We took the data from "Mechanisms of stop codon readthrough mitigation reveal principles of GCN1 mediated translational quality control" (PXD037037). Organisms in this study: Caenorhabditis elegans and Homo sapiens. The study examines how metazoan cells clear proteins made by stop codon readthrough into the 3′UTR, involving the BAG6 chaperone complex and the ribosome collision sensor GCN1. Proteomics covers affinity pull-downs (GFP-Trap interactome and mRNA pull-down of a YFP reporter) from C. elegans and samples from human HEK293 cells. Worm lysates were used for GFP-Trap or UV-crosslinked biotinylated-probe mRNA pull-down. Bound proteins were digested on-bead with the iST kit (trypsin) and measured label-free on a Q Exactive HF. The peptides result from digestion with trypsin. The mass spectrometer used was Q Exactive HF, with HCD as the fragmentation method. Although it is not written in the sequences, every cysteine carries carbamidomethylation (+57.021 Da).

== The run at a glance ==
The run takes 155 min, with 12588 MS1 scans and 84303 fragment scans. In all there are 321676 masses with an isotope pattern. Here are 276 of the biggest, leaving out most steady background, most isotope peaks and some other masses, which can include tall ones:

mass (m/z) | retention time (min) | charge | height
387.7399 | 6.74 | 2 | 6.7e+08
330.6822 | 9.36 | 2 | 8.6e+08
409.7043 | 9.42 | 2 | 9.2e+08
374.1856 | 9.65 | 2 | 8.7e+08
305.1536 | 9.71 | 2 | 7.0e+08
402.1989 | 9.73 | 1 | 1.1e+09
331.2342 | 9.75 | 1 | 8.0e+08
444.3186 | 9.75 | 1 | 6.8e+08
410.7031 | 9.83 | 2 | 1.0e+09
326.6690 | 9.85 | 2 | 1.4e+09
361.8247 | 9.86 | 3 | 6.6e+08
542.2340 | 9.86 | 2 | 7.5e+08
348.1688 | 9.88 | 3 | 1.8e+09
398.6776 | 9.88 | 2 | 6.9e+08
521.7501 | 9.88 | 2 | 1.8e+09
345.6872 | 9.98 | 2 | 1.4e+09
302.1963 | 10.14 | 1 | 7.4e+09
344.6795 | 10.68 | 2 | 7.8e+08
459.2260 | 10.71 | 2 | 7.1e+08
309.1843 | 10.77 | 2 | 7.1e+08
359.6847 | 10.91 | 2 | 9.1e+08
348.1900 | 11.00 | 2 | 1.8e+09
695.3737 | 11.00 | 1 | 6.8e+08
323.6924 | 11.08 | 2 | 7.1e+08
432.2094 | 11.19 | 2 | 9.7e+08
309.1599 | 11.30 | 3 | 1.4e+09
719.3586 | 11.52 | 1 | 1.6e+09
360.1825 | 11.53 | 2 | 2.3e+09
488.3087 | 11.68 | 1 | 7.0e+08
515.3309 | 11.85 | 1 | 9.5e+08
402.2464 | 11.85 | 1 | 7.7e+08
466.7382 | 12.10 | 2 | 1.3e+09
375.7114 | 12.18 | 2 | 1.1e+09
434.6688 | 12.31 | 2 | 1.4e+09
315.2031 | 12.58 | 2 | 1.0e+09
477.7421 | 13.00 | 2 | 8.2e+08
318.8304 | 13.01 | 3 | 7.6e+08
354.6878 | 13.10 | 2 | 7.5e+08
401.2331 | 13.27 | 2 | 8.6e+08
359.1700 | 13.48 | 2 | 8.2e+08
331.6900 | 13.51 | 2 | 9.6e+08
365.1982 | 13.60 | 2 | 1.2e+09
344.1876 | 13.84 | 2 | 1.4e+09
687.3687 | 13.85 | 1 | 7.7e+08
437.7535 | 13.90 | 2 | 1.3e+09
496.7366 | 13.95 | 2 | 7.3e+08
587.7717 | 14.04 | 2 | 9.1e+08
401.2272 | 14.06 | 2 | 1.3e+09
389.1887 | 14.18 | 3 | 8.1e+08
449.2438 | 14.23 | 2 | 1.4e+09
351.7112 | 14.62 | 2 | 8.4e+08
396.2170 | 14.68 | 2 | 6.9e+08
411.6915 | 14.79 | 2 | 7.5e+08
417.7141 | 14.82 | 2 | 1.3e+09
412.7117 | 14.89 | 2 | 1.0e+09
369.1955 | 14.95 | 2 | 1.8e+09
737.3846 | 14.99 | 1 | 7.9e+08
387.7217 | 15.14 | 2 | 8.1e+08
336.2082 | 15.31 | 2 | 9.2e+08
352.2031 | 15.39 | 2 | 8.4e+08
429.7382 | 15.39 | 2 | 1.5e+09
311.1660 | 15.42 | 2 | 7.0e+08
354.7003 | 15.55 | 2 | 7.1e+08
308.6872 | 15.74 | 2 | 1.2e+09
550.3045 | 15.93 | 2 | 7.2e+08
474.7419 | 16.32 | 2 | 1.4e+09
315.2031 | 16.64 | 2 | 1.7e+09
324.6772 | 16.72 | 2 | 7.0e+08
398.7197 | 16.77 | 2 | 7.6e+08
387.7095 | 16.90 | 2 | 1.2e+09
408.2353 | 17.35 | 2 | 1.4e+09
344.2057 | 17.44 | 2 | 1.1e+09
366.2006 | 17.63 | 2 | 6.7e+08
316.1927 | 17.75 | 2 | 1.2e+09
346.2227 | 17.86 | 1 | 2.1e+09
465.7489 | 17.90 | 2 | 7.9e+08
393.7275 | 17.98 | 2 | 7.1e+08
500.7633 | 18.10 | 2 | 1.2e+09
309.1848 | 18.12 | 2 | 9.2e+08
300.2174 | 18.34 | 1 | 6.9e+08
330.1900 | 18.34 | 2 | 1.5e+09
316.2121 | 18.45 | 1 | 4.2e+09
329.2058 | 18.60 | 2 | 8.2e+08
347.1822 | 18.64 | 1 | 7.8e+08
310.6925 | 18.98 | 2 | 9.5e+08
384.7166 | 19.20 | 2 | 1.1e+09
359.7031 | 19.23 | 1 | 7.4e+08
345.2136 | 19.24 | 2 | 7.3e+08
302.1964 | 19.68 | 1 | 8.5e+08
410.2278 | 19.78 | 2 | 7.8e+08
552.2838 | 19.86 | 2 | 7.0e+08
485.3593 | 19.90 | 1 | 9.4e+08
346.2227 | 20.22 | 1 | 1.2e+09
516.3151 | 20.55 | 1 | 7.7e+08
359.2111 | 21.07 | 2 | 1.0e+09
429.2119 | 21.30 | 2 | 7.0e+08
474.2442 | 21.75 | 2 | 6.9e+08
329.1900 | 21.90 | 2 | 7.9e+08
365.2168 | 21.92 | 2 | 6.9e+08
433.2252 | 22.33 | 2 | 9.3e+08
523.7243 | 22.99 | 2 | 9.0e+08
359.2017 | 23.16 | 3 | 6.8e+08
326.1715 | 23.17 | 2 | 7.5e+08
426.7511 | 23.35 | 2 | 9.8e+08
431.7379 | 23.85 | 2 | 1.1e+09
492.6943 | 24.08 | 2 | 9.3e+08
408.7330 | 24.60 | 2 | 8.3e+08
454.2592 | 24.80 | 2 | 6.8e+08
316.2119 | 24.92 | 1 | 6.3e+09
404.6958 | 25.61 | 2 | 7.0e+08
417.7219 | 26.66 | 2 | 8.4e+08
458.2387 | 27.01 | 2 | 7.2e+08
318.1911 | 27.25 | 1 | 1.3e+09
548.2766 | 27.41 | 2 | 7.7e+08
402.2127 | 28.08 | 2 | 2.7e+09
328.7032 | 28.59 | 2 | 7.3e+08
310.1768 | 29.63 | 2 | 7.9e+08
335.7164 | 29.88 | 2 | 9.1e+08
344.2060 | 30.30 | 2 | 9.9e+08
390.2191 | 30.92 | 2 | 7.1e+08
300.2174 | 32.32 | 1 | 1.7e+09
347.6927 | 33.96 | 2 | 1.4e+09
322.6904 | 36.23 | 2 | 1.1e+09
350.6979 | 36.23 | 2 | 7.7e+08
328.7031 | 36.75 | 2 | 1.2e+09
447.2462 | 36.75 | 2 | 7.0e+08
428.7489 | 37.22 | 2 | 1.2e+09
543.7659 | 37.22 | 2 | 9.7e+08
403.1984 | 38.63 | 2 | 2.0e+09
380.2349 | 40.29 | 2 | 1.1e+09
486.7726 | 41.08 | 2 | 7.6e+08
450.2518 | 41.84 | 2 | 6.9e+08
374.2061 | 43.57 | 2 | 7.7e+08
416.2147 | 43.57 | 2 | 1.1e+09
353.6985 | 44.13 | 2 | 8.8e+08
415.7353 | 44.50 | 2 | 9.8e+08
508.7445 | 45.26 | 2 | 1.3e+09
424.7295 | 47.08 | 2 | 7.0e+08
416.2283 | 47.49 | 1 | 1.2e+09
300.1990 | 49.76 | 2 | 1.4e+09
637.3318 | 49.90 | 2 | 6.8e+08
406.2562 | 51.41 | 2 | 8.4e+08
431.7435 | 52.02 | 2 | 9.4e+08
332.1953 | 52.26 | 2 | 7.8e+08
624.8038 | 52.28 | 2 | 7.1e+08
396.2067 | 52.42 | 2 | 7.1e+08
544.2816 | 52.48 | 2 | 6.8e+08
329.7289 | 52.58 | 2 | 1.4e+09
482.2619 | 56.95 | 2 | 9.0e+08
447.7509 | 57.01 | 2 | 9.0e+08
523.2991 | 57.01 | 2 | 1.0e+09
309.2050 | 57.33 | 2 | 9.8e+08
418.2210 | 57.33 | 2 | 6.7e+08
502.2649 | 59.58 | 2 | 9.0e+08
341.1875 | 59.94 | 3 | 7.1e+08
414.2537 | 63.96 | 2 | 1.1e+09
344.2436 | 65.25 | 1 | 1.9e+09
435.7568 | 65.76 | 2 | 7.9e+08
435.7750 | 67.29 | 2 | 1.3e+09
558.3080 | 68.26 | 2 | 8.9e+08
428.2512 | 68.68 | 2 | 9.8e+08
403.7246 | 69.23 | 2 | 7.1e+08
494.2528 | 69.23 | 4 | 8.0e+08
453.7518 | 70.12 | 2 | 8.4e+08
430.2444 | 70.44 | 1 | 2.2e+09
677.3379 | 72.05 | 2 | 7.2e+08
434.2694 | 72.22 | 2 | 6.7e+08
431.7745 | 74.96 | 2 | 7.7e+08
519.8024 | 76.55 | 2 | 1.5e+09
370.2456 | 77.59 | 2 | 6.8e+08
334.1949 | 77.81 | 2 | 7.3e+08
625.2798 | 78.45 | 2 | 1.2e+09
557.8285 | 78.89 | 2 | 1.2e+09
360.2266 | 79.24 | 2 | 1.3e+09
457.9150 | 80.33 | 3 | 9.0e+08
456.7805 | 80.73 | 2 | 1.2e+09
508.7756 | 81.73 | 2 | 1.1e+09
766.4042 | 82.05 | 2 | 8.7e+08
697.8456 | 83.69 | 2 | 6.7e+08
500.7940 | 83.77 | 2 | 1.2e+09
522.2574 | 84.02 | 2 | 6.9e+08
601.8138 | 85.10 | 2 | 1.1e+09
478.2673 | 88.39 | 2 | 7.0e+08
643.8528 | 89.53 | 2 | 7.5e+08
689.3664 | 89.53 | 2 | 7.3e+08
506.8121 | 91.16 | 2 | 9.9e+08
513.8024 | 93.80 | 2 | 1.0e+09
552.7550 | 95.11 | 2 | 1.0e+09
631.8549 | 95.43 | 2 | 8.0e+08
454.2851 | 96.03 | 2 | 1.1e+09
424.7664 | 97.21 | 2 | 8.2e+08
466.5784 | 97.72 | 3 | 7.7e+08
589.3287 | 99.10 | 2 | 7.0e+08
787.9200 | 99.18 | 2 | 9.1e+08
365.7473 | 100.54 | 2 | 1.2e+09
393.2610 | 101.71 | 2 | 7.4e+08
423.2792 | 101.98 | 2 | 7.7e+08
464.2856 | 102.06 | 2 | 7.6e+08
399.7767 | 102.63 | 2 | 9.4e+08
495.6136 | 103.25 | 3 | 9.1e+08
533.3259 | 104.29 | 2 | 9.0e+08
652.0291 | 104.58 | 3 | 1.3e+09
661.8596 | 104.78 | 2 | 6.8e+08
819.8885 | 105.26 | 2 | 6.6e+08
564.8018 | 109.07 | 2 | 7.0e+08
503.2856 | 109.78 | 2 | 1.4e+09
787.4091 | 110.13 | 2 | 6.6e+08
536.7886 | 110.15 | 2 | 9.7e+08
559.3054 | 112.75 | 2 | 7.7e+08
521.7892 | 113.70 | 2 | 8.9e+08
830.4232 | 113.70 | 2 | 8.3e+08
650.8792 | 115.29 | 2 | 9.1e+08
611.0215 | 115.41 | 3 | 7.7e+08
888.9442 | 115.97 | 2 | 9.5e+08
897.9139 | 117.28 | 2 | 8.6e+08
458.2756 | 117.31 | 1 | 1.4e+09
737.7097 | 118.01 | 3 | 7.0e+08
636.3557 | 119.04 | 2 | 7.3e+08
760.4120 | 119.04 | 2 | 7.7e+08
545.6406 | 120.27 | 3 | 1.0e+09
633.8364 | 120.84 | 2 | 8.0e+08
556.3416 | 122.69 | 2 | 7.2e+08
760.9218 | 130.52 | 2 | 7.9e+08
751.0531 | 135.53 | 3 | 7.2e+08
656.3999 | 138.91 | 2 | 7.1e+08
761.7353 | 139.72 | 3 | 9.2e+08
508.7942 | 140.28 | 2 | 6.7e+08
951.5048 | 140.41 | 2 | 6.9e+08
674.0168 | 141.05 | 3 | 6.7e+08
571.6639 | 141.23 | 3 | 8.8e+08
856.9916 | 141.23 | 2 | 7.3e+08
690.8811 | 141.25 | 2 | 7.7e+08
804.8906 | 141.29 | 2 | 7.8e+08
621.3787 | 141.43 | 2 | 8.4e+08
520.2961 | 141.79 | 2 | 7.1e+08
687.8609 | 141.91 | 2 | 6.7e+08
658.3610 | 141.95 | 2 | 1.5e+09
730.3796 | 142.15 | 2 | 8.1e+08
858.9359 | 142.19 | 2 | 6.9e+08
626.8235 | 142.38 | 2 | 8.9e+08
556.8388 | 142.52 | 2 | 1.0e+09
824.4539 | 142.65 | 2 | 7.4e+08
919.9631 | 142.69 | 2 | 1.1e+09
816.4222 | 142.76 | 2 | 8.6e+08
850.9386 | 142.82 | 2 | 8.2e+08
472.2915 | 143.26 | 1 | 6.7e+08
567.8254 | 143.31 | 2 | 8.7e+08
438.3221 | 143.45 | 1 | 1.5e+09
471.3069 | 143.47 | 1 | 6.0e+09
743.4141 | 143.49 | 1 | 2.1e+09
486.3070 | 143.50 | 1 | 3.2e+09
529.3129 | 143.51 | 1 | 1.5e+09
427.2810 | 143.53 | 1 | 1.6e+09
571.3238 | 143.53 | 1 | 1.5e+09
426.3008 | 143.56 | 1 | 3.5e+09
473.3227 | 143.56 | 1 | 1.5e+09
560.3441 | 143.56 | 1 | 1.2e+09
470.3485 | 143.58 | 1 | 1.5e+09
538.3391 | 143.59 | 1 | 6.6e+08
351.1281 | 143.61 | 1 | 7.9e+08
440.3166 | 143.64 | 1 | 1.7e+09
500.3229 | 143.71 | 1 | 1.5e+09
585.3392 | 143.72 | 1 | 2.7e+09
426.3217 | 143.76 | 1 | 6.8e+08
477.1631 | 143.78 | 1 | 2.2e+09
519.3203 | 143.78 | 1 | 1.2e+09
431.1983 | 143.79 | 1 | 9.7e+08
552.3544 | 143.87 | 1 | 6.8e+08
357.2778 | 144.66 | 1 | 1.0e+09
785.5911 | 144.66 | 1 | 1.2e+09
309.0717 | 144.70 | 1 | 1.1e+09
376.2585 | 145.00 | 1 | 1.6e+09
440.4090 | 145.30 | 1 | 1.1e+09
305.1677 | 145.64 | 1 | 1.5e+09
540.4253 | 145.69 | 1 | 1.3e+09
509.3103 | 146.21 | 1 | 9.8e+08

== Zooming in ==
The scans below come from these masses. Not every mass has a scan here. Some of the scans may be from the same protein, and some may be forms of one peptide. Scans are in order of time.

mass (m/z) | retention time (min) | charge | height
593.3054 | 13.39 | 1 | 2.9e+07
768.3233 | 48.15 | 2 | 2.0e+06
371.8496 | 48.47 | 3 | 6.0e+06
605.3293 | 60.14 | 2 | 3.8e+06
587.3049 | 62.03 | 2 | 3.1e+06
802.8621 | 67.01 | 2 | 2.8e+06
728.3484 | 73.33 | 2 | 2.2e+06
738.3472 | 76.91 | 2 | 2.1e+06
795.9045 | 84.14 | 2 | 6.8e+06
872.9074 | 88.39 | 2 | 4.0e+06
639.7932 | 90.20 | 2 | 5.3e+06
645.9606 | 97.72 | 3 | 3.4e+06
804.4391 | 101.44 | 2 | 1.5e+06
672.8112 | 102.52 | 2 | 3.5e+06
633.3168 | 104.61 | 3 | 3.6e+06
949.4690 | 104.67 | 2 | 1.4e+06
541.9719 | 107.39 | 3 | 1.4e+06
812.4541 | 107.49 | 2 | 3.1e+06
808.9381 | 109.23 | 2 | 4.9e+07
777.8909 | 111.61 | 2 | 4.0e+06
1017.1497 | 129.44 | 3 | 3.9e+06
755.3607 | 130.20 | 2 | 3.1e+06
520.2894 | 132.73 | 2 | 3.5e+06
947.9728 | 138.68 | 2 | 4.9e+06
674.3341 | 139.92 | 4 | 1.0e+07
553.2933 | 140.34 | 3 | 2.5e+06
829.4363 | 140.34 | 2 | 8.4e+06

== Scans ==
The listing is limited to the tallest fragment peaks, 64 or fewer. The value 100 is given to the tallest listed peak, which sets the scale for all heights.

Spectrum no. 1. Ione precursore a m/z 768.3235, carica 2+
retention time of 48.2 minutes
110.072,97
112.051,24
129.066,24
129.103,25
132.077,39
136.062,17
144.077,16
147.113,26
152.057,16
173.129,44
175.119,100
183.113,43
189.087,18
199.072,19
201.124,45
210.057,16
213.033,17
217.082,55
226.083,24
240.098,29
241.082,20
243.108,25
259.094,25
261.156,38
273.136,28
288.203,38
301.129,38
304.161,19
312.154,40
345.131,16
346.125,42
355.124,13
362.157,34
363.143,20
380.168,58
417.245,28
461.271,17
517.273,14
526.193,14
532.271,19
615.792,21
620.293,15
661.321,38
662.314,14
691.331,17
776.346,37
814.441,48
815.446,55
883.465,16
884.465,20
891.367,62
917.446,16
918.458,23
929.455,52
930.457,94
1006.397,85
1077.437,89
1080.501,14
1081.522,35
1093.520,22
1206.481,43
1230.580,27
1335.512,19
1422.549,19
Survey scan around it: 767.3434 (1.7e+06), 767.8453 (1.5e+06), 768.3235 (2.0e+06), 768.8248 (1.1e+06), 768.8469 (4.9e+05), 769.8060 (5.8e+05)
Putative peptide: LSEEADDDEDEIR - very strong, 99%
From: Phospholipid/glycerol acyltransferase domain-containing protein (acl-4, Q9N5S8)
Assigned peaks: 173.129 a2, 175.119 y1, 183.113 b2-H2O, 201.124 b2, 288.203 y2, 312.154 b3-H2O, 346.125 int. SEE, 380.168 y6-NH3++, 417.245 y3, 532.271 y4, 661.321 y5, 776.346 y6, 891.367 y7, 1006.397 y8, 1077.437 y9, 1206.481 y10, 1335.512 y11, 1422.549 y12

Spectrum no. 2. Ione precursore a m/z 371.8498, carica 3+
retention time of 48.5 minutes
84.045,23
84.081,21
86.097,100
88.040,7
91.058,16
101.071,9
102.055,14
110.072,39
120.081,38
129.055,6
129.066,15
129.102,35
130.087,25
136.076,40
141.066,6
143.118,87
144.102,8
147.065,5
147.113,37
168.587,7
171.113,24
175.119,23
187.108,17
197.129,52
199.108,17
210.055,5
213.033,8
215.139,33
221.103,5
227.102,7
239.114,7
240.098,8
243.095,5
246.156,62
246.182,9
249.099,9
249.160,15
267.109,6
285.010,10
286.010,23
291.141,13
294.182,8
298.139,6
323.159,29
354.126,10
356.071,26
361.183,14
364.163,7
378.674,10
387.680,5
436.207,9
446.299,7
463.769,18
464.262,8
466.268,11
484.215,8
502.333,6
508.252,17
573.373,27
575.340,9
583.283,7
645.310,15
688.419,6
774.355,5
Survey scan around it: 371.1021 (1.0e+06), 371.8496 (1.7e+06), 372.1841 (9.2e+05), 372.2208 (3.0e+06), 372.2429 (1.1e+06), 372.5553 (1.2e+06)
Putative peptide: ELPEHFDAR - very strong, 99%
From: Uncharacterized peptidase C1-like protein F26E4.3 (F26E4.3, P90850)
Assigned peaks: 84.045 E-H2O immonium, 86.097 L/I immonium, 88.040 D immonium, 102.055 a1, 110.072 H immonium, 120.081 F immonium, 175.119 y1, 215.139 a2, 246.156 y2, 291.141 y7+++, 323.159 y5++, 361.183 y3, 364.163 int. PEH, 378.674 y6-H2O++, 387.680 y6++, 436.207 y7++, 508.252 y4, 645.310 y5, 774.355 y6

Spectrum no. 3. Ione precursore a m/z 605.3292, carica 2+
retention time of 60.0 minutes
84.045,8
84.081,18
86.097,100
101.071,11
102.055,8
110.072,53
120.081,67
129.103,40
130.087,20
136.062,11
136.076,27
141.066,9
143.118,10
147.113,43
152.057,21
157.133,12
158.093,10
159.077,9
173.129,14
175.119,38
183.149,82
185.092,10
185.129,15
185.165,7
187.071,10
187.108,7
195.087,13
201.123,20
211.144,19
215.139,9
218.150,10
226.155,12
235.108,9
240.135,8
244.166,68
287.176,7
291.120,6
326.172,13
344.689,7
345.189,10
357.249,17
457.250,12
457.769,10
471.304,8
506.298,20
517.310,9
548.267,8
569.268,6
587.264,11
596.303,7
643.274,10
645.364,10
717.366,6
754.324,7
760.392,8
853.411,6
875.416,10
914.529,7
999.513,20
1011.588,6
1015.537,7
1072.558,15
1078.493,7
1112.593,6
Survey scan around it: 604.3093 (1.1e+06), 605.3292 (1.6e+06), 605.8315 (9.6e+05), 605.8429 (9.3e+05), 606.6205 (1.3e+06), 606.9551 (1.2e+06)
Putative peptide: no reliable match

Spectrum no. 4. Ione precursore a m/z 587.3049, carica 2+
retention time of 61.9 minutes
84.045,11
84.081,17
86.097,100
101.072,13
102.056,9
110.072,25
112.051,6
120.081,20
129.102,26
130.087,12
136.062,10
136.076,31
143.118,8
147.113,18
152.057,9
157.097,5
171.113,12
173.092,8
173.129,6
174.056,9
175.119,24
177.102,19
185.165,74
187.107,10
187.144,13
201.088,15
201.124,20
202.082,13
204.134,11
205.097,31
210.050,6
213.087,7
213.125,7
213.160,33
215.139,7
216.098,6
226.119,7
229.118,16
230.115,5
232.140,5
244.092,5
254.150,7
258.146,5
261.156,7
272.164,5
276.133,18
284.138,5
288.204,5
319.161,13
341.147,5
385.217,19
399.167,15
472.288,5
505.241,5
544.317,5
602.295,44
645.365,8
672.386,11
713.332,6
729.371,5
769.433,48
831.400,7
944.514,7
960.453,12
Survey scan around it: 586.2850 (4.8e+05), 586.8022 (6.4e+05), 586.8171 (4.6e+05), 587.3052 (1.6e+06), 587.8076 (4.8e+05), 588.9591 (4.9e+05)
Putative peptide: GFAEPGAQQLR - strong, 95%
From: Serine/threonine-protein kinase mig-15 (mig-15, Q23356)
Assigned peaks: 84.045 E-H2O immonium, 86.097 L/I immonium, 101.072 Q immonium, 102.056 E immonium, 120.081 F immonium, 175.119 y1, 177.102 a2, 205.097 b2, 226.119 int. PGA, 276.133 b3, 288.204 y2, 385.217 y7++, 544.317 y4, 672.386 y6, 769.433 y7

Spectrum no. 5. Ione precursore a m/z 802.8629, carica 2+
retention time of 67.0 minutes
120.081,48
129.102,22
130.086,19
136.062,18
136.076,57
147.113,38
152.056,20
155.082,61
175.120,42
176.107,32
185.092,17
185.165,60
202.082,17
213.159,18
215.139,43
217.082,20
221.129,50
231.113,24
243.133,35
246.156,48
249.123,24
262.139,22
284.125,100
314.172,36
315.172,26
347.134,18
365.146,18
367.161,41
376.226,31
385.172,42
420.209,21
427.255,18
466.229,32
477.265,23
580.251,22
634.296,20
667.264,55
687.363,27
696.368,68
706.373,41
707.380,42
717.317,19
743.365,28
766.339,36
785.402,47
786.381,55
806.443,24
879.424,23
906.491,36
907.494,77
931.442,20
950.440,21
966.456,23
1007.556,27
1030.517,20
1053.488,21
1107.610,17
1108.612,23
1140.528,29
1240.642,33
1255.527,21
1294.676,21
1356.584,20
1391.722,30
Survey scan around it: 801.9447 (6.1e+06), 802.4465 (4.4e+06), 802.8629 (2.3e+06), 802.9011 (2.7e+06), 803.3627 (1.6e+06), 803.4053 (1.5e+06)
Putative peptide: FTTDSSSLVSCGTDK - very strong, 99%
From: U5 small nuclear ribonucleoprotein 40 kDa protein (snrp-40.1, Q19211)
Assigned peaks: 120.081 F immonium, 129.102 y1-H2O, 130.086 y1-NH3, 147.113 y1, 221.129 a2, 231.113 b2-H2O, 249.123 b2, 262.139 y2, 420.209 y4, 766.339 y7, 879.424 y8, 966.456 y9, 1053.488 y10, 1140.528 y11, 1356.584 y13
Likely also present: NSYPIVTLHSSDGSK, 2+, precursor 802.90. Ions: 202.082 b2, 365.146 b3, 717.317 y7, 931.442 y9, 1030.517 y10

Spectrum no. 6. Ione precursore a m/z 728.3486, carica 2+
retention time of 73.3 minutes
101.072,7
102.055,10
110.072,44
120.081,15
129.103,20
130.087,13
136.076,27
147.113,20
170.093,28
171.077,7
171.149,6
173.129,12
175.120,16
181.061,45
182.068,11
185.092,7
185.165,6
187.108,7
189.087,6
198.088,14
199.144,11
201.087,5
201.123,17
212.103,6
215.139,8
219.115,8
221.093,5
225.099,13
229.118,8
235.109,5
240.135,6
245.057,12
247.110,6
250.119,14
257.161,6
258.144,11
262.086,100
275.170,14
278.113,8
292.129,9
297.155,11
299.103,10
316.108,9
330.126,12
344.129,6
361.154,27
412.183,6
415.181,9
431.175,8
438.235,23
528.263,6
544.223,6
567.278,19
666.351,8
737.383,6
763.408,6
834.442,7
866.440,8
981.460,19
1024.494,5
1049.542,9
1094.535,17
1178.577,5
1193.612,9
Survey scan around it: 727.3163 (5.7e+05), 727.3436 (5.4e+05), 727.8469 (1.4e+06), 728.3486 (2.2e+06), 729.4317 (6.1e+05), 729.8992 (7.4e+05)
Putative peptide: NYESQAFVVENR - strong, 90%
From: Seryl-tRNA synthetase (CELE_K03B4.1, Q21174)
Assigned peaks: 101.072 Q immonium, 102.055 E immonium, 120.081 F immonium, 136.076 Y immonium, 175.120 y1, 250.119 a2, 278.113 b2, 763.408 y6, 834.442 y7, 1049.542 y9, 1178.577 y10

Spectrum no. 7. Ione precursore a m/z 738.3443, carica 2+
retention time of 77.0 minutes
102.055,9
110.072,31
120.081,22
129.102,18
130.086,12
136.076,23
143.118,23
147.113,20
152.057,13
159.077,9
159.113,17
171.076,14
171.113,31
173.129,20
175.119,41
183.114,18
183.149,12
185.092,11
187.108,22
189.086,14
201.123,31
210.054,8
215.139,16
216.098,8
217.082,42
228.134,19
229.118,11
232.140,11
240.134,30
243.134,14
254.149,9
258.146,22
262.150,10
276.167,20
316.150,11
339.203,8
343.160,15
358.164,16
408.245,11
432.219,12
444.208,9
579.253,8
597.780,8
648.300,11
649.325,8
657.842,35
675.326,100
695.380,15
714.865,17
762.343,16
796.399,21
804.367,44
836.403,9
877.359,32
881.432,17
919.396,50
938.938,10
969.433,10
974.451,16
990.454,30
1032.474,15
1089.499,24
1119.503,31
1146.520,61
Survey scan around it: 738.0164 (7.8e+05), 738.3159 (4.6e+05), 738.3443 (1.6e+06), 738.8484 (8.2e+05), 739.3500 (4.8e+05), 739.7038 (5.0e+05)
Putative peptide: TDLGGLDEPGCVSR - very strong, 99%
From: Acyl_transf_3 domain-containing protein (oac-59, A3QMB6)
Assigned peaks: 102.055 E immonium, 175.119 y1, 189.086 a2, 217.082 b2, 228.134 int. LGG, 262.150 y2, 343.160 int. DLGG, 358.164 int. LDE, 444.208 b5, 675.326 y6, 804.367 y7, 919.396 y8, 1032.474 y9, 1089.499 y10, 1146.520 y11

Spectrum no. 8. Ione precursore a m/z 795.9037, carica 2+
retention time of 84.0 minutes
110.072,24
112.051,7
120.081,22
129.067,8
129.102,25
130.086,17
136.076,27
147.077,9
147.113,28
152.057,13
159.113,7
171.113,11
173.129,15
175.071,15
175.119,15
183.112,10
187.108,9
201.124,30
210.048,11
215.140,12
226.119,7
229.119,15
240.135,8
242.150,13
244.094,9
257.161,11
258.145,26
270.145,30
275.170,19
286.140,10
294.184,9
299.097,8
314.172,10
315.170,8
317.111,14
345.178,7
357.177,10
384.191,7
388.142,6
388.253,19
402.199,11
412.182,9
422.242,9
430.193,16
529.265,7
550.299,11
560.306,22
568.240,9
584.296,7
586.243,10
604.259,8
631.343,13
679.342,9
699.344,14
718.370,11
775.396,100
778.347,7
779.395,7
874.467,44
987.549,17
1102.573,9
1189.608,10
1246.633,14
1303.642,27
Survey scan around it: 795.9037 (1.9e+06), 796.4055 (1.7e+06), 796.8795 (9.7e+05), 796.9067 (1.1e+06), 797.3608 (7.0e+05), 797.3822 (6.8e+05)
Putative peptide: SSLGGSDLVGSAGDIQK - very strong, 99%
From: Ground-like domain-containing protein (grd-10, O44471)
Assigned peaks: 129.067 int. AG, 129.102 y1-H2O, 130.086 y1-NH3, 147.077 a2, 147.113 y1, 171.113 int. LG, 173.129 int. SL-CO, 175.071 b2, 183.112 int. SL-H2O, 201.124 int. SL, 229.119 int. DL, 242.150 int. IQ, 244.094 int. AGD, 257.161 y2-H2O, 258.145 y2-NH3, 270.145 b3-H2O, 275.170 y2, 286.140 int. GDI, 317.111 int. GGSD, 345.178 b4, 357.177 int. DIQ, 384.191 b5-H2O, 388.253 y3, 402.199 b5, 560.306 y5, 586.243 b7-H2O, 604.259 b7, 631.343 y6, 718.370 y7, 775.396 y8, 874.467 y9, 987.549 y10, 1102.573 y11, 1189.608 y12, 1246.633 y13, 1303.642 y14

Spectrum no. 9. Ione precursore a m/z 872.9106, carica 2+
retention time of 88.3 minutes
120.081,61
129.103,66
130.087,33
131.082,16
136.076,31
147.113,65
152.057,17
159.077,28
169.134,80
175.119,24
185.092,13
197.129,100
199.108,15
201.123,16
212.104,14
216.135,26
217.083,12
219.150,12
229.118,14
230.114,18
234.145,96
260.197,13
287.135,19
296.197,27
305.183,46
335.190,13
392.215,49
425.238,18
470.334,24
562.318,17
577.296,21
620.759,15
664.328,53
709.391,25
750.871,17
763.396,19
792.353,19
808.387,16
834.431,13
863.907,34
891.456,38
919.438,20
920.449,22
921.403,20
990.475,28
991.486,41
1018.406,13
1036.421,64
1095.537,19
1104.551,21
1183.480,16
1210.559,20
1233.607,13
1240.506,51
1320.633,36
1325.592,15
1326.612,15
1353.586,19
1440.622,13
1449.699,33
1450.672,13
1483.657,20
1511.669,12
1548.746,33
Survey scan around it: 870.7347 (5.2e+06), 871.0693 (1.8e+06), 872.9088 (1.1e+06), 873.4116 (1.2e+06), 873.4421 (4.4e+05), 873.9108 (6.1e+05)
Putative peptide: no confident match

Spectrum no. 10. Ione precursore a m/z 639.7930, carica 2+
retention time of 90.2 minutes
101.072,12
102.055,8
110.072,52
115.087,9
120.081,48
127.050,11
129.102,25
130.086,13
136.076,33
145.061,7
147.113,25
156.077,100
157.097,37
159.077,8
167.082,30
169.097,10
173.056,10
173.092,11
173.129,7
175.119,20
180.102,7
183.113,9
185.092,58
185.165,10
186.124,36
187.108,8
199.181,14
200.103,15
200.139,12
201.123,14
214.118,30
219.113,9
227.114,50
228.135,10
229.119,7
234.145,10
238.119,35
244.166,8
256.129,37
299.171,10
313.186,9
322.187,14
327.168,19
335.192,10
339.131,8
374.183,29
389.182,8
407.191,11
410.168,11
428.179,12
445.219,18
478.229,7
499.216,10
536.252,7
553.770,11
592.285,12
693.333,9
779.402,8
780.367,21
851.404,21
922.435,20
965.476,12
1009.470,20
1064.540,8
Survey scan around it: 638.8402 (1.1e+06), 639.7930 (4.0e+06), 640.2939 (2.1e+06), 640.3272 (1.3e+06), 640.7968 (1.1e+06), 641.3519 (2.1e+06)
Putative peptide: GDPSAASTFAFAH - very strong, 99%
From: FIS1-related protein fis-2 (fis-2, Q6AHP8)
Assigned peaks: 110.072 H immonium, 120.081 F immonium, 145.061 a2, 156.077 y1, 173.056 b2, 227.114 y2, 238.119 int. PSA-H2O, 256.129 int. PSA, 327.168 int. PSAA, 339.131 b4-H2O, 374.183 y3, 407.191 int. ASTF, 410.168 b5-H2O, 428.179 b5, 445.219 y4, 499.216 b6, 553.770 y11++, 592.285 y5, 693.333 y6, 780.367 y7, 851.404 y8, 922.435 y9, 1009.470 y10

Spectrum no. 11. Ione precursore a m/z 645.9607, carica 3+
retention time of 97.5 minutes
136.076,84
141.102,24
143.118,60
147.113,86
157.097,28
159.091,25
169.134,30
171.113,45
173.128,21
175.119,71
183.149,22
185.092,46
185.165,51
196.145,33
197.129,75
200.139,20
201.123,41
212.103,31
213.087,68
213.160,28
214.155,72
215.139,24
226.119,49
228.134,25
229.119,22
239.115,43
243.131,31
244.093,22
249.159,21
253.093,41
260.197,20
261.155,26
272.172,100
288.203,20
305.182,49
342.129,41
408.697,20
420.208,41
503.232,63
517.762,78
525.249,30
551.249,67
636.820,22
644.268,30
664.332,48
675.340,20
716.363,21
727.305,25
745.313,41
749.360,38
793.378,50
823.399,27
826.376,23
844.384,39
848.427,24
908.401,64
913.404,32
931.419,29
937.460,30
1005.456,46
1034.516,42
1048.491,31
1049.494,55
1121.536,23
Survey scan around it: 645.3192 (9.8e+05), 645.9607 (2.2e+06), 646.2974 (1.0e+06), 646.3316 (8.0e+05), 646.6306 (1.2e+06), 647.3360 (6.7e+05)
Putative peptide: LYDHDTVSPDELMDSAK - very strong, 99%
From: Transthyretin-like family protein (ttr-7, Q7YZH4)
Assigned peaks: 136.076 Y immonium, 147.113 y1, 200.139 y2-H2O, 201.123 y2-NH3, 249.159 a2, 305.182 y3, 342.129 int. PDE, 420.208 y4, 503.232 y9++, 551.249 y5, 644.268 b5, 664.332 y6, 727.305 b6-H2O, 745.313 b6, 793.378 y7, 826.376 b7-H2O, 844.384 b7, 908.401 y8, 913.404 b8-H2O, 931.419 b8, 1005.456 y9

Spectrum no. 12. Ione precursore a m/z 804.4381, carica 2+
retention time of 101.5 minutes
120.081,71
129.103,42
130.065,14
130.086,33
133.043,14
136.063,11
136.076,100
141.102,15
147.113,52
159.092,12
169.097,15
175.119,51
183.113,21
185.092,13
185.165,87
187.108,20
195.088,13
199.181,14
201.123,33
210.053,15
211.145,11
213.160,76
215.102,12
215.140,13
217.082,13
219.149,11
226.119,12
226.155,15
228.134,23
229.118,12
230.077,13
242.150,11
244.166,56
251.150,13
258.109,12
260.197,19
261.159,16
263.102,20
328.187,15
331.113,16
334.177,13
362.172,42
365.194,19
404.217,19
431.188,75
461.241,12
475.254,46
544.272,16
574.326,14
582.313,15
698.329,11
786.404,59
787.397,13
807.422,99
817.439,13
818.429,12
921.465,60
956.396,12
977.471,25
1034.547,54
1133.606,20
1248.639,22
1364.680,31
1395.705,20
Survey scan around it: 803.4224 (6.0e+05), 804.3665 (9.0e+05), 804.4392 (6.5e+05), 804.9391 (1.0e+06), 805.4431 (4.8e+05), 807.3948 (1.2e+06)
Putative peptide: LVFDVINPQHQAAR - very strong, 99%
From: Structural maintenance of chromosomes protein 1 (him-1, O01789)
Assigned peaks: 120.081 F immonium, 175.119 y1, 185.165 a2, 213.160 b2, 328.187 int. DVI, 362.172 int. VFD, 404.217 y7++, 461.241 y8++, 475.254 b4, 574.326 b5, 582.313 y5, 807.422 y7, 921.465 y8, 1034.547 y9, 1133.606 y10, 1248.639 y11, 1395.705 y12

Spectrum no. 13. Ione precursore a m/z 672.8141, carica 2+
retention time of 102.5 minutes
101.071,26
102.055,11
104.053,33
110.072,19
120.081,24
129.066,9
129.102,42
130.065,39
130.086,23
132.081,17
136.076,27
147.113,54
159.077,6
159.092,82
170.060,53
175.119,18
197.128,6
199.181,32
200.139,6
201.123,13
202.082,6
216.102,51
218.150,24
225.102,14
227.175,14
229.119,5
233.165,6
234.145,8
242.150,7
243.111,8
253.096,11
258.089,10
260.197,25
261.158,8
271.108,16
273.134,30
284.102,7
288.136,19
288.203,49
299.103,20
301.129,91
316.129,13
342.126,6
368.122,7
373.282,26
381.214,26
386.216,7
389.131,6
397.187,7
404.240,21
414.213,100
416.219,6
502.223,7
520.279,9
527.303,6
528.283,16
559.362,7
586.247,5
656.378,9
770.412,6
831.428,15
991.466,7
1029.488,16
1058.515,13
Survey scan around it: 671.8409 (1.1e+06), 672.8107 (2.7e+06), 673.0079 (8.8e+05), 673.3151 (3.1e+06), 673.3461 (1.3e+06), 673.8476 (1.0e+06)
Putative peptide: WESGDELFYAK - very strong, 99%
From: Putative cytochrome P450 CYP13A5 (cyp-13A5, Q27514)
Assigned peaks: 102.055 E immonium, 120.081 F immonium, 129.102 y1-H2O, 130.086 y1-NH3, 136.076 Y immonium, 147.113 y1, 159.092 W immonium, 200.139 y2-H2O, 201.123 y2-NH3, 218.150 y2, 288.136 a2, 316.129 b2, 381.214 y3, 389.131 int. ESGD, 528.283 y4, 770.412 y6, 1029.488 y9

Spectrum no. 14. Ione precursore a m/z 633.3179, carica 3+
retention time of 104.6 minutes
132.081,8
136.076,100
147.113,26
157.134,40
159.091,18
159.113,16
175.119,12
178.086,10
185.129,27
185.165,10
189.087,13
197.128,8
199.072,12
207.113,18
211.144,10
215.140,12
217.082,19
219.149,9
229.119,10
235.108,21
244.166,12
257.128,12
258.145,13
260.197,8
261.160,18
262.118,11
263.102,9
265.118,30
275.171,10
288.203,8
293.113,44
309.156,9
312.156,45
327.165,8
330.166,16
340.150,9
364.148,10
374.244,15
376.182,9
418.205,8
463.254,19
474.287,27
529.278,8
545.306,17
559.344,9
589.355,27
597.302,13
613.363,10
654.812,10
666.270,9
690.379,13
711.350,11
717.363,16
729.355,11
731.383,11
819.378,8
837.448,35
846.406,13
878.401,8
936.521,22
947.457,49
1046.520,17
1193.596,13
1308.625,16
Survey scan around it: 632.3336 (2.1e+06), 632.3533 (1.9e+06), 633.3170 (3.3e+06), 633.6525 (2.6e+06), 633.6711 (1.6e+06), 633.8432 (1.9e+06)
Putative peptide: LAYEIDFVTEQDGNRK - very strong, 99%
From: Structural maintenance of chromosomes protein 1 (him-1, O01789)
Assigned peaks: 136.076 Y immonium, 147.113 y1, 157.134 a2, 185.129 b2, 312.156 int. VTE-H2O, 330.166 int. VTE, 364.148 int. AYE, 597.302 y10++, 654.812 y11++, 711.350 y12++, 717.363 y6, 846.406 y7, 947.457 y8, 1046.520 y9, 1193.596 y10, 1308.625 y11

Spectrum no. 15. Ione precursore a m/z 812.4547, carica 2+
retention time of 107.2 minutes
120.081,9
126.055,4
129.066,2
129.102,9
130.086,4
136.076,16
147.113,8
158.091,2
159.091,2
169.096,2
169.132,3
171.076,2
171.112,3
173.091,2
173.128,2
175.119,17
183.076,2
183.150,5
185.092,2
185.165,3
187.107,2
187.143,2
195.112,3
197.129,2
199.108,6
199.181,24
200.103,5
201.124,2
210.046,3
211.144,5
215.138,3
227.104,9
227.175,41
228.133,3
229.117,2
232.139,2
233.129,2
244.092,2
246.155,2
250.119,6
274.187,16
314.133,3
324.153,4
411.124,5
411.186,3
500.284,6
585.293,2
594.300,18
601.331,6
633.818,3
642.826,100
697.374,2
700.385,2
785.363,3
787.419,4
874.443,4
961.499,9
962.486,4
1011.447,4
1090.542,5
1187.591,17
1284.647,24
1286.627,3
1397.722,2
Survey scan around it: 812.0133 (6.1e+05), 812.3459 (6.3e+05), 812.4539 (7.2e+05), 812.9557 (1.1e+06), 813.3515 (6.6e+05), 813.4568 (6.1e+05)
Putative peptide: IIIPPESSSVTPEVR - very strong, 99%
From: IntraMembrane Protease (IMPAS) family (imp-3, A0A0K3AUD2)
Assigned peaks: 158.091 y1-NH3, 169.096 int. SV-H2O, 171.112 int. TP-CO, 173.128 int. VT-CO, 175.119 y1, 183.150 int. IP-CO, 187.107 int. SV, 195.112 int. PP, 199.108 int. TP, 199.181 a2, 201.124 int. VT, 211.144 int. IP, 227.104 int. PE, 227.175 b2, 229.117 int. EV, 274.187 y2, 314.133 int. PES, 324.153 int. PPE, 411.186 int. PPES, 500.284 y4, 585.293 y11-H2O++, 594.300 y11++, 601.331 y5, 633.818 y12-H2O++, 642.826 y12++, 961.499 y9, 1090.542 y10, 1187.591 y11, 1284.647 y12, 1397.722 y13

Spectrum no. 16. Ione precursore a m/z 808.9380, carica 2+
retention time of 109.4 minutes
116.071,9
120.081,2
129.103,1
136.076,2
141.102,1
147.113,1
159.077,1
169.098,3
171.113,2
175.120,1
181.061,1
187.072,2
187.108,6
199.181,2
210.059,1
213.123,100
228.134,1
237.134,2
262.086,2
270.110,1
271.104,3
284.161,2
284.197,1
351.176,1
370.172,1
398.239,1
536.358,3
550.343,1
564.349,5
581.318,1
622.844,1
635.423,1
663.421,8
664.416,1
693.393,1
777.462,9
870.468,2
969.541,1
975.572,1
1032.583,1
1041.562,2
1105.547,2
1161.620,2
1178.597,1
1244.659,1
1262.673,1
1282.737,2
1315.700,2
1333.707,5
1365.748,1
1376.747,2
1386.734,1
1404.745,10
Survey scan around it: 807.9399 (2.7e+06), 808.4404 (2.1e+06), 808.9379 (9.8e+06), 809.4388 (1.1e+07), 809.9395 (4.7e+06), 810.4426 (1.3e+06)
Putative peptide: no reliable match

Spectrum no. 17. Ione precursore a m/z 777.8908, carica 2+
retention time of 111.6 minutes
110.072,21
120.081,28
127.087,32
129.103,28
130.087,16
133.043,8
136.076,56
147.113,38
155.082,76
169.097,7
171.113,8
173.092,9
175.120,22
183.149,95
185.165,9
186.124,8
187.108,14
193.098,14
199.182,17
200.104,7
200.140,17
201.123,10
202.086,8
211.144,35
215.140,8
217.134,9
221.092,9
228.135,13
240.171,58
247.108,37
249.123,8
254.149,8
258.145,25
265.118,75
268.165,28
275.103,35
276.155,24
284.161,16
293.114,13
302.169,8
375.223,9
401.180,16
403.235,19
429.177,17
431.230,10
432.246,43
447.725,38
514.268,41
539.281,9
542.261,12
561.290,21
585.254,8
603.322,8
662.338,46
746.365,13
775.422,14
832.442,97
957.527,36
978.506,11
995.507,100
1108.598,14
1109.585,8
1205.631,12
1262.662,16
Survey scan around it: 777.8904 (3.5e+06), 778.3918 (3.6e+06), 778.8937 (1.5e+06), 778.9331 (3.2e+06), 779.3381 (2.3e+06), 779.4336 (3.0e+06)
Putative peptide: EYGPIYGITEGVEK - very strong, 99%
From: Putative cytochrome P450 CYP13A5 (cyp-13A5, Q27514)
Assigned peaks: 127.087 int. GP-CO, 129.103 y1-H2O, 130.087 y1-NH3, 136.076 Y immonium, 147.113 y1, 155.082 int. GP, 171.113 int. GI, 183.149 int. PI-CO, 193.098 int. YG-CO, 211.144 int. PI, 215.140 int. IT, 221.092 int. YG, 258.145 y2-H2O, 265.118 a2, 268.165 int. GPI, 275.103 b2-H2O, 276.155 y2, 293.114 b2, 375.223 y3, 429.177 b4-H2O, 431.230 int. YGPI, 432.246 y4, 542.261 b5-H2O, 561.290 y5, 603.322 y11++, 662.338 y6, 775.422 y7, 832.442 y8, 995.507 y9, 1108.598 y10, 1205.631 y11, 1262.662 y12

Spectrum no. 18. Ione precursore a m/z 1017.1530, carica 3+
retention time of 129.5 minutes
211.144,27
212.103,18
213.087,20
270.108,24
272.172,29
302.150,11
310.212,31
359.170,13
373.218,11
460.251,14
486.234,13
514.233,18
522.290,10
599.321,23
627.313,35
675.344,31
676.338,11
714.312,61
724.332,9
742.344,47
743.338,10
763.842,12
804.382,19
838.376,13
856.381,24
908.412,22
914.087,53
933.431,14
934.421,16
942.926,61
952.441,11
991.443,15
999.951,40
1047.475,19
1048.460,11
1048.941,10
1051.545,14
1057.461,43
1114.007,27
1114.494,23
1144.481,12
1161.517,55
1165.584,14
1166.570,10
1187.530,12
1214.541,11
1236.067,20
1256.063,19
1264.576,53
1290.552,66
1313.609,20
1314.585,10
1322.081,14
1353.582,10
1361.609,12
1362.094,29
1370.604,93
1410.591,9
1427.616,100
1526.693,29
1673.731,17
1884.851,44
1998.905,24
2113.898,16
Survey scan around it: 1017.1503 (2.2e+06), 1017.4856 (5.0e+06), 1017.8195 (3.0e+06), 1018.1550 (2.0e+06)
Putative peptide: VPIPDGPFIDNPNFVHENNEESQSTPR - very strong, 99%
From: Solute carrier family 12 member 9 (CELE_T04B8.5, Q6A583)
Assigned peaks: 211.144 int. PI, 212.103 int. NP, 213.087 int. PD, 270.108 int. PDG, 272.172 y2, 302.150 int. GPF, 310.212 b3, 359.170 int. PNF, 373.218 y3, 460.251 y4, 514.233 int. PDGPF, 522.290 b5, 627.313 int. PDGPFI, 675.344 y6, 714.312 y12++, 763.842 y13++, 804.382 y7, 933.431 y8, 934.421 y16-NH3++, 942.926 y16++, 991.443 y17-NH3++, 999.951 y17++, 1047.475 y9, 1048.460 y18-H2O++, 1048.941 y18-NH3++, 1051.545 b10, 1057.461 y18++, 1114.007 y19++, 1144.481 y10-NH3, 1161.517 y10, 1165.584 b11, 1187.530 y20++, 1236.067 y21++, 1256.063 y22-NH3++, 1264.576 y22++, 1290.552 y11, 1322.081 y23++, 1361.609 y24-H2O++, 1362.094 y24-NH3++, 1370.604 y24++, 1410.591 y12-NH3, 1427.616 y12, 1526.693 y13, 1673.731 y14, 1884.851 y16, 1998.905 y17, 2113.898 y18

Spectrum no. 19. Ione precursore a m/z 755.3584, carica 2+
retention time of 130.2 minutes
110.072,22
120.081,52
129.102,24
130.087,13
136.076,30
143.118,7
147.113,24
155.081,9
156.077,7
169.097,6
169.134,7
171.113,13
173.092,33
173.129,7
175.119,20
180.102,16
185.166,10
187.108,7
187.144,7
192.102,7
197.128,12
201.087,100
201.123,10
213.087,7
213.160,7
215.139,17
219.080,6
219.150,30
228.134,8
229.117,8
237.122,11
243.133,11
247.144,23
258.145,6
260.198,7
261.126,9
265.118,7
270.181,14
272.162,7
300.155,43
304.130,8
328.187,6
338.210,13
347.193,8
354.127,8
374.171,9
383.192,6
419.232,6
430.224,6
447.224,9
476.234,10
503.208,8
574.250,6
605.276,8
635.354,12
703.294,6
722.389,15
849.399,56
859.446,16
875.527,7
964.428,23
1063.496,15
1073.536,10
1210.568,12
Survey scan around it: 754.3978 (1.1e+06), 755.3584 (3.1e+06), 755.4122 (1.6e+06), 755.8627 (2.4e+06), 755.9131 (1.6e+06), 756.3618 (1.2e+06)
Putative peptide: AEVFVDPFEEAEK - very strong, 99%
From: Peptidyl-prolyl cis-trans isomerase 4 (cyn-4, P52012)
Assigned peaks: 120.081 F immonium, 129.102 y1-H2O, 130.087 y1-NH3, 147.113 y1, 173.092 a2, 201.087 b2, 201.123 int. EV-CO, 213.087 int. DP, 219.150 int. VF-CO, 229.117 int. EV, 247.144 int. VF, 258.145 y2-H2O, 272.162 a3, 300.155 b3, 347.193 y3, 374.171 int. PFE, 419.232 a4, 447.224 b4, 476.234 y4, 574.250 int. PFEEA, 605.276 y5, 703.294 int. PFEEAE, 849.399 y7, 964.428 y8, 1063.496 y9, 1210.568 y10

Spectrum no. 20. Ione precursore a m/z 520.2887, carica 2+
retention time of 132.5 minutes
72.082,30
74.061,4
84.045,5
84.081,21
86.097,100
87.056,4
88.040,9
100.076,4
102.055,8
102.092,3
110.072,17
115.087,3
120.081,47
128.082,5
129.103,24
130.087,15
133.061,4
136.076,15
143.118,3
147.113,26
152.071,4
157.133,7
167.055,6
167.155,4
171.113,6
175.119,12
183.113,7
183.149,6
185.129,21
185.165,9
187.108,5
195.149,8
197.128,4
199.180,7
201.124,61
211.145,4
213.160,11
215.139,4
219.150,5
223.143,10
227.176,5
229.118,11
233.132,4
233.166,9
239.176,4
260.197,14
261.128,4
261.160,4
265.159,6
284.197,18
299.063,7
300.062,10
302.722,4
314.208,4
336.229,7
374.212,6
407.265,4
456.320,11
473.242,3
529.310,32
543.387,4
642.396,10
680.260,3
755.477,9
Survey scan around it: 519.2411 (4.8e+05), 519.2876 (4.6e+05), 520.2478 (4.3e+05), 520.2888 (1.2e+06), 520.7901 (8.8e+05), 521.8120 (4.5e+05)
Putative peptide: unidentified

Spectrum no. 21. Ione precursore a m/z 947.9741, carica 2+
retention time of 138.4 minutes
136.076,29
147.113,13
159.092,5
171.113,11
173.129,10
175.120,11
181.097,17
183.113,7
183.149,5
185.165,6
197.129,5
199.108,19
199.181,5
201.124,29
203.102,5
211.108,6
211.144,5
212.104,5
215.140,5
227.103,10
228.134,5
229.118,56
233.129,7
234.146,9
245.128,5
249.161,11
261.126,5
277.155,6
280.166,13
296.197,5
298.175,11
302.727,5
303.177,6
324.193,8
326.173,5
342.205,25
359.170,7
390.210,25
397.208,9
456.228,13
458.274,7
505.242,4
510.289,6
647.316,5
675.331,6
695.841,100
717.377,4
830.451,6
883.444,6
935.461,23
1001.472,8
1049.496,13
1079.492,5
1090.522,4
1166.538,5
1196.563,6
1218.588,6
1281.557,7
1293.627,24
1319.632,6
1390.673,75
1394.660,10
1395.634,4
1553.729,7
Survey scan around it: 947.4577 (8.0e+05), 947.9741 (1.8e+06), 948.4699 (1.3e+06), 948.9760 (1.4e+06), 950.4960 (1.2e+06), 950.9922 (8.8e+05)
Putative peptide: EVIYPPFNPYAVDTGGR - very strong, 99%
From: Uncharacterized protein C05D11.1 (C05D11.1, P48053)
Assigned peaks: 136.076 Y immonium, 171.113 int. AV, 175.120 y1, 201.124 a2, 211.108 b2-H2O, 212.104 int. NP, 229.118 b2, 245.128 int. PF, 249.161 int. IY-CO, 277.155 int. IY, 324.193 b3-H2O, 342.205 b3, 359.170 int. PFN, 390.210 y4, 456.228 int. PPFN, 505.242 y5, 647.316 y12++, 675.331 y7, 695.841 y13++, 883.444 y16++, 935.461 y9, 1049.496 y10, 1196.563 y11, 1293.627 y12, 1390.673 y13, 1553.729 y14

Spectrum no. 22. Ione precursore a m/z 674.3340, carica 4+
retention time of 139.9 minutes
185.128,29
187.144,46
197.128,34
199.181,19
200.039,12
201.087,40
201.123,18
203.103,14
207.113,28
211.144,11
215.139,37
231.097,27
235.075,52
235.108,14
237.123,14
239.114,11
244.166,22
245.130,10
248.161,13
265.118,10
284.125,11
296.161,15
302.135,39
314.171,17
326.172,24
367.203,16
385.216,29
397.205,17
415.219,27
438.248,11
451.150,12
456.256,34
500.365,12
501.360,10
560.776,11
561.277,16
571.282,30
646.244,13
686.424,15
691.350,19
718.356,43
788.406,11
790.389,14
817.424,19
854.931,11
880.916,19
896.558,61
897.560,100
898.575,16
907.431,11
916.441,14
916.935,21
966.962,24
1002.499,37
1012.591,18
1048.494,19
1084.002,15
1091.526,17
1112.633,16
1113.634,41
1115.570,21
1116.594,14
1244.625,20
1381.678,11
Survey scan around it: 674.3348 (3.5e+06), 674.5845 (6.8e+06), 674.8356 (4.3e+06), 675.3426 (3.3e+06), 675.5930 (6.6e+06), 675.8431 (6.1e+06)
Putative peptide: LTEALAYTASEYHEIGQVFDAHTK - very strong, 99%
From: Sorting nexin lst-4 (lst-4, Q8I4E2)
Assigned peaks: 185.128 int. AL, 187.144 a2, 197.128 b2-H2O, 201.087 int. EA, 203.103 int. TE-CO, 207.113 int. AY-CO, 215.139 b2, 231.097 int. TE, 235.108 int. AY, 237.123 int. YT-CO, 239.114 int. HT, 248.161 y2, 265.118 int. YT, 284.125 int. TEA-H2O, 296.161 int. EAL-H2O, 302.135 int. TEA, 314.171 int. EAL, 326.172 b3-H2O, 367.203 y3-H2O, 385.216 y3, 397.205 b4-H2O, 415.219 b4, 438.248 y4-H2O, 456.256 y4, 571.282 y5, 691.350 y12++, 718.356 y6, 817.424 y7, 880.916 y15++, 907.431 y16-H2O++, 916.441 y16++, 916.935 y16++ iso1, 966.962 y17++, 1002.499 y9, 1048.494 y18++, 1084.002 y19++, 1115.570 y10, 1244.625 y11, 1381.678 y12

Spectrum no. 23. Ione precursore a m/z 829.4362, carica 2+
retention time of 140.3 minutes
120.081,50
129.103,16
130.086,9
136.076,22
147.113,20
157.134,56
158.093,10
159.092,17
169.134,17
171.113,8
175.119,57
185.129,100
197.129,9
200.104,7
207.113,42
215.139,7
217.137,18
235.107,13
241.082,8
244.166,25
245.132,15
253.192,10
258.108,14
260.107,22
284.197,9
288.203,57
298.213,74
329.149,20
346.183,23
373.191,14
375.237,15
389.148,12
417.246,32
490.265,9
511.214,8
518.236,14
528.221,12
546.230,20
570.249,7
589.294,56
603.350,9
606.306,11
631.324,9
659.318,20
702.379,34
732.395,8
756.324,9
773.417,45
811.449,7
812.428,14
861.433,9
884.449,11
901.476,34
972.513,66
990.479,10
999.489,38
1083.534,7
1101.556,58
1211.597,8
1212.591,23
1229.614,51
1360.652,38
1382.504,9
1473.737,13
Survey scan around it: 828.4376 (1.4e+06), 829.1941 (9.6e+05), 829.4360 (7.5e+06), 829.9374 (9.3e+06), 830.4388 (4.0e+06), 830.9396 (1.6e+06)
Putative peptide: AILMQEAQALGDEIR - very strong, 99%
From: Isoform a of Histidine--tRNA ligase (hars-1, P34183-2)
Assigned peaks: 157.134 a2, 158.093 y1-NH3, 171.113 int. LG, 175.119 y1, 185.129 b2, 200.104 int. AQ, 217.137 int. LM-CO, 245.132 int. LM, 258.108 int. QE, 260.107 int. MQ, 288.203 y2, 298.213 b3, 373.191 int. LMQ, 389.148 int. MQE, 417.246 y3, 589.294 y5, 606.306 y11-H2O++, 702.379 y6, 773.417 y7, 884.449 y8-NH3, 901.476 y8, 972.513 y9, 1101.556 y10, 1211.597 y11-H2O, 1212.591 y11-NH3, 1229.614 y11, 1360.652 y12, 1473.737 y13

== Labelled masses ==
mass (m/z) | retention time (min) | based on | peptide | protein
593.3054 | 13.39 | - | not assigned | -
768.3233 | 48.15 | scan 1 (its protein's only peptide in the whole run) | LSEEADDDEDEIR | acl-4 (rests on one peptide)
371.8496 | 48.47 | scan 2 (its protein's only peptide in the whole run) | ELPEHFDAR | F26E4.3 (rests on one peptide)
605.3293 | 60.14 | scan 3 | not assigned | -
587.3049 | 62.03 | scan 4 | GFAEPGAQQLR | mig-15
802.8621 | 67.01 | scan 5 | FTTDSSSLVSCGTDK | snrp-40.1
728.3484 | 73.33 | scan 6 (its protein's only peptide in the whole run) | NYESQAFVVENR | Seryl-tRNA synthetase (Q21174) (rests on one peptide)
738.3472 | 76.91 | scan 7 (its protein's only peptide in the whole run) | TDLGGLDEPGCVSR | oac-59 (rests on one peptide)
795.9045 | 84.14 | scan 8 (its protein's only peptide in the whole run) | SSLGGSDLVGSAGDIQK | grd-10 (rests on one peptide)
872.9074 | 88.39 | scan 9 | not assigned | -
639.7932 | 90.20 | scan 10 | GDPSAASTFAFAH | fis-2
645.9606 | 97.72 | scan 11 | LYDHDTVSPDELMDSAK | ttr-7
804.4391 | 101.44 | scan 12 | LVFDVINPQHQAAR | him-1
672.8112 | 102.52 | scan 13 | WESGDELFYAK | cyp-13A5
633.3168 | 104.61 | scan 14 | LAYEIDFVTEQDGNRK | him-1
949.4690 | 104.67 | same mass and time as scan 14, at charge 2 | LAYEIDFVTEQDGNRK | him-1
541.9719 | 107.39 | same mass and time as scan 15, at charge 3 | IIIPPESSSVTPEVR | imp-3
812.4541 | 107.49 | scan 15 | IIIPPESSSVTPEVR | imp-3
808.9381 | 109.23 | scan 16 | not assigned | -
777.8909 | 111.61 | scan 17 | EYGPIYGITEGVEK | cyp-13A5
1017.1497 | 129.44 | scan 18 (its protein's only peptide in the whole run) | VPIPDGPFIDNPNFVHENNEESQSTPR | Solute carrier family 12 member 9 (Q6A583) (rests on one peptide)
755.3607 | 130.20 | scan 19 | AEVFVDPFEEAEK | cyn-4
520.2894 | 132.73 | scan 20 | not assigned | -
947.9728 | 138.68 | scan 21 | EVIYPPFNPYAVDTGGR | C05D11.1
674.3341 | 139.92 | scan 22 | LTEALAYTASEYHEIGQVFDAHTK | lst-4
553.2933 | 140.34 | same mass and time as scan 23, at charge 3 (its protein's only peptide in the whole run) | AILMQEAQALGDEIR | hars-1 (rests on one peptide)
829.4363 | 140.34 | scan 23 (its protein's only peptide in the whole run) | AILMQEAQALGDEIR | hars-1 (rests on one peptide)

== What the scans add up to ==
- Scans 12 and 14: 2 peptides of Structural maintenance of chromosomes protein 1 (him-1, O01789). These scans cover residues 606-619 and 833-848 of its 1262 residues.
- Scans 13 and 17: 2 peptides of Putative cytochrome P450 CYP13A5 (cyp-13A5, Q27514). These scans cover residues 63-76 and 441-451 of its 520 residues.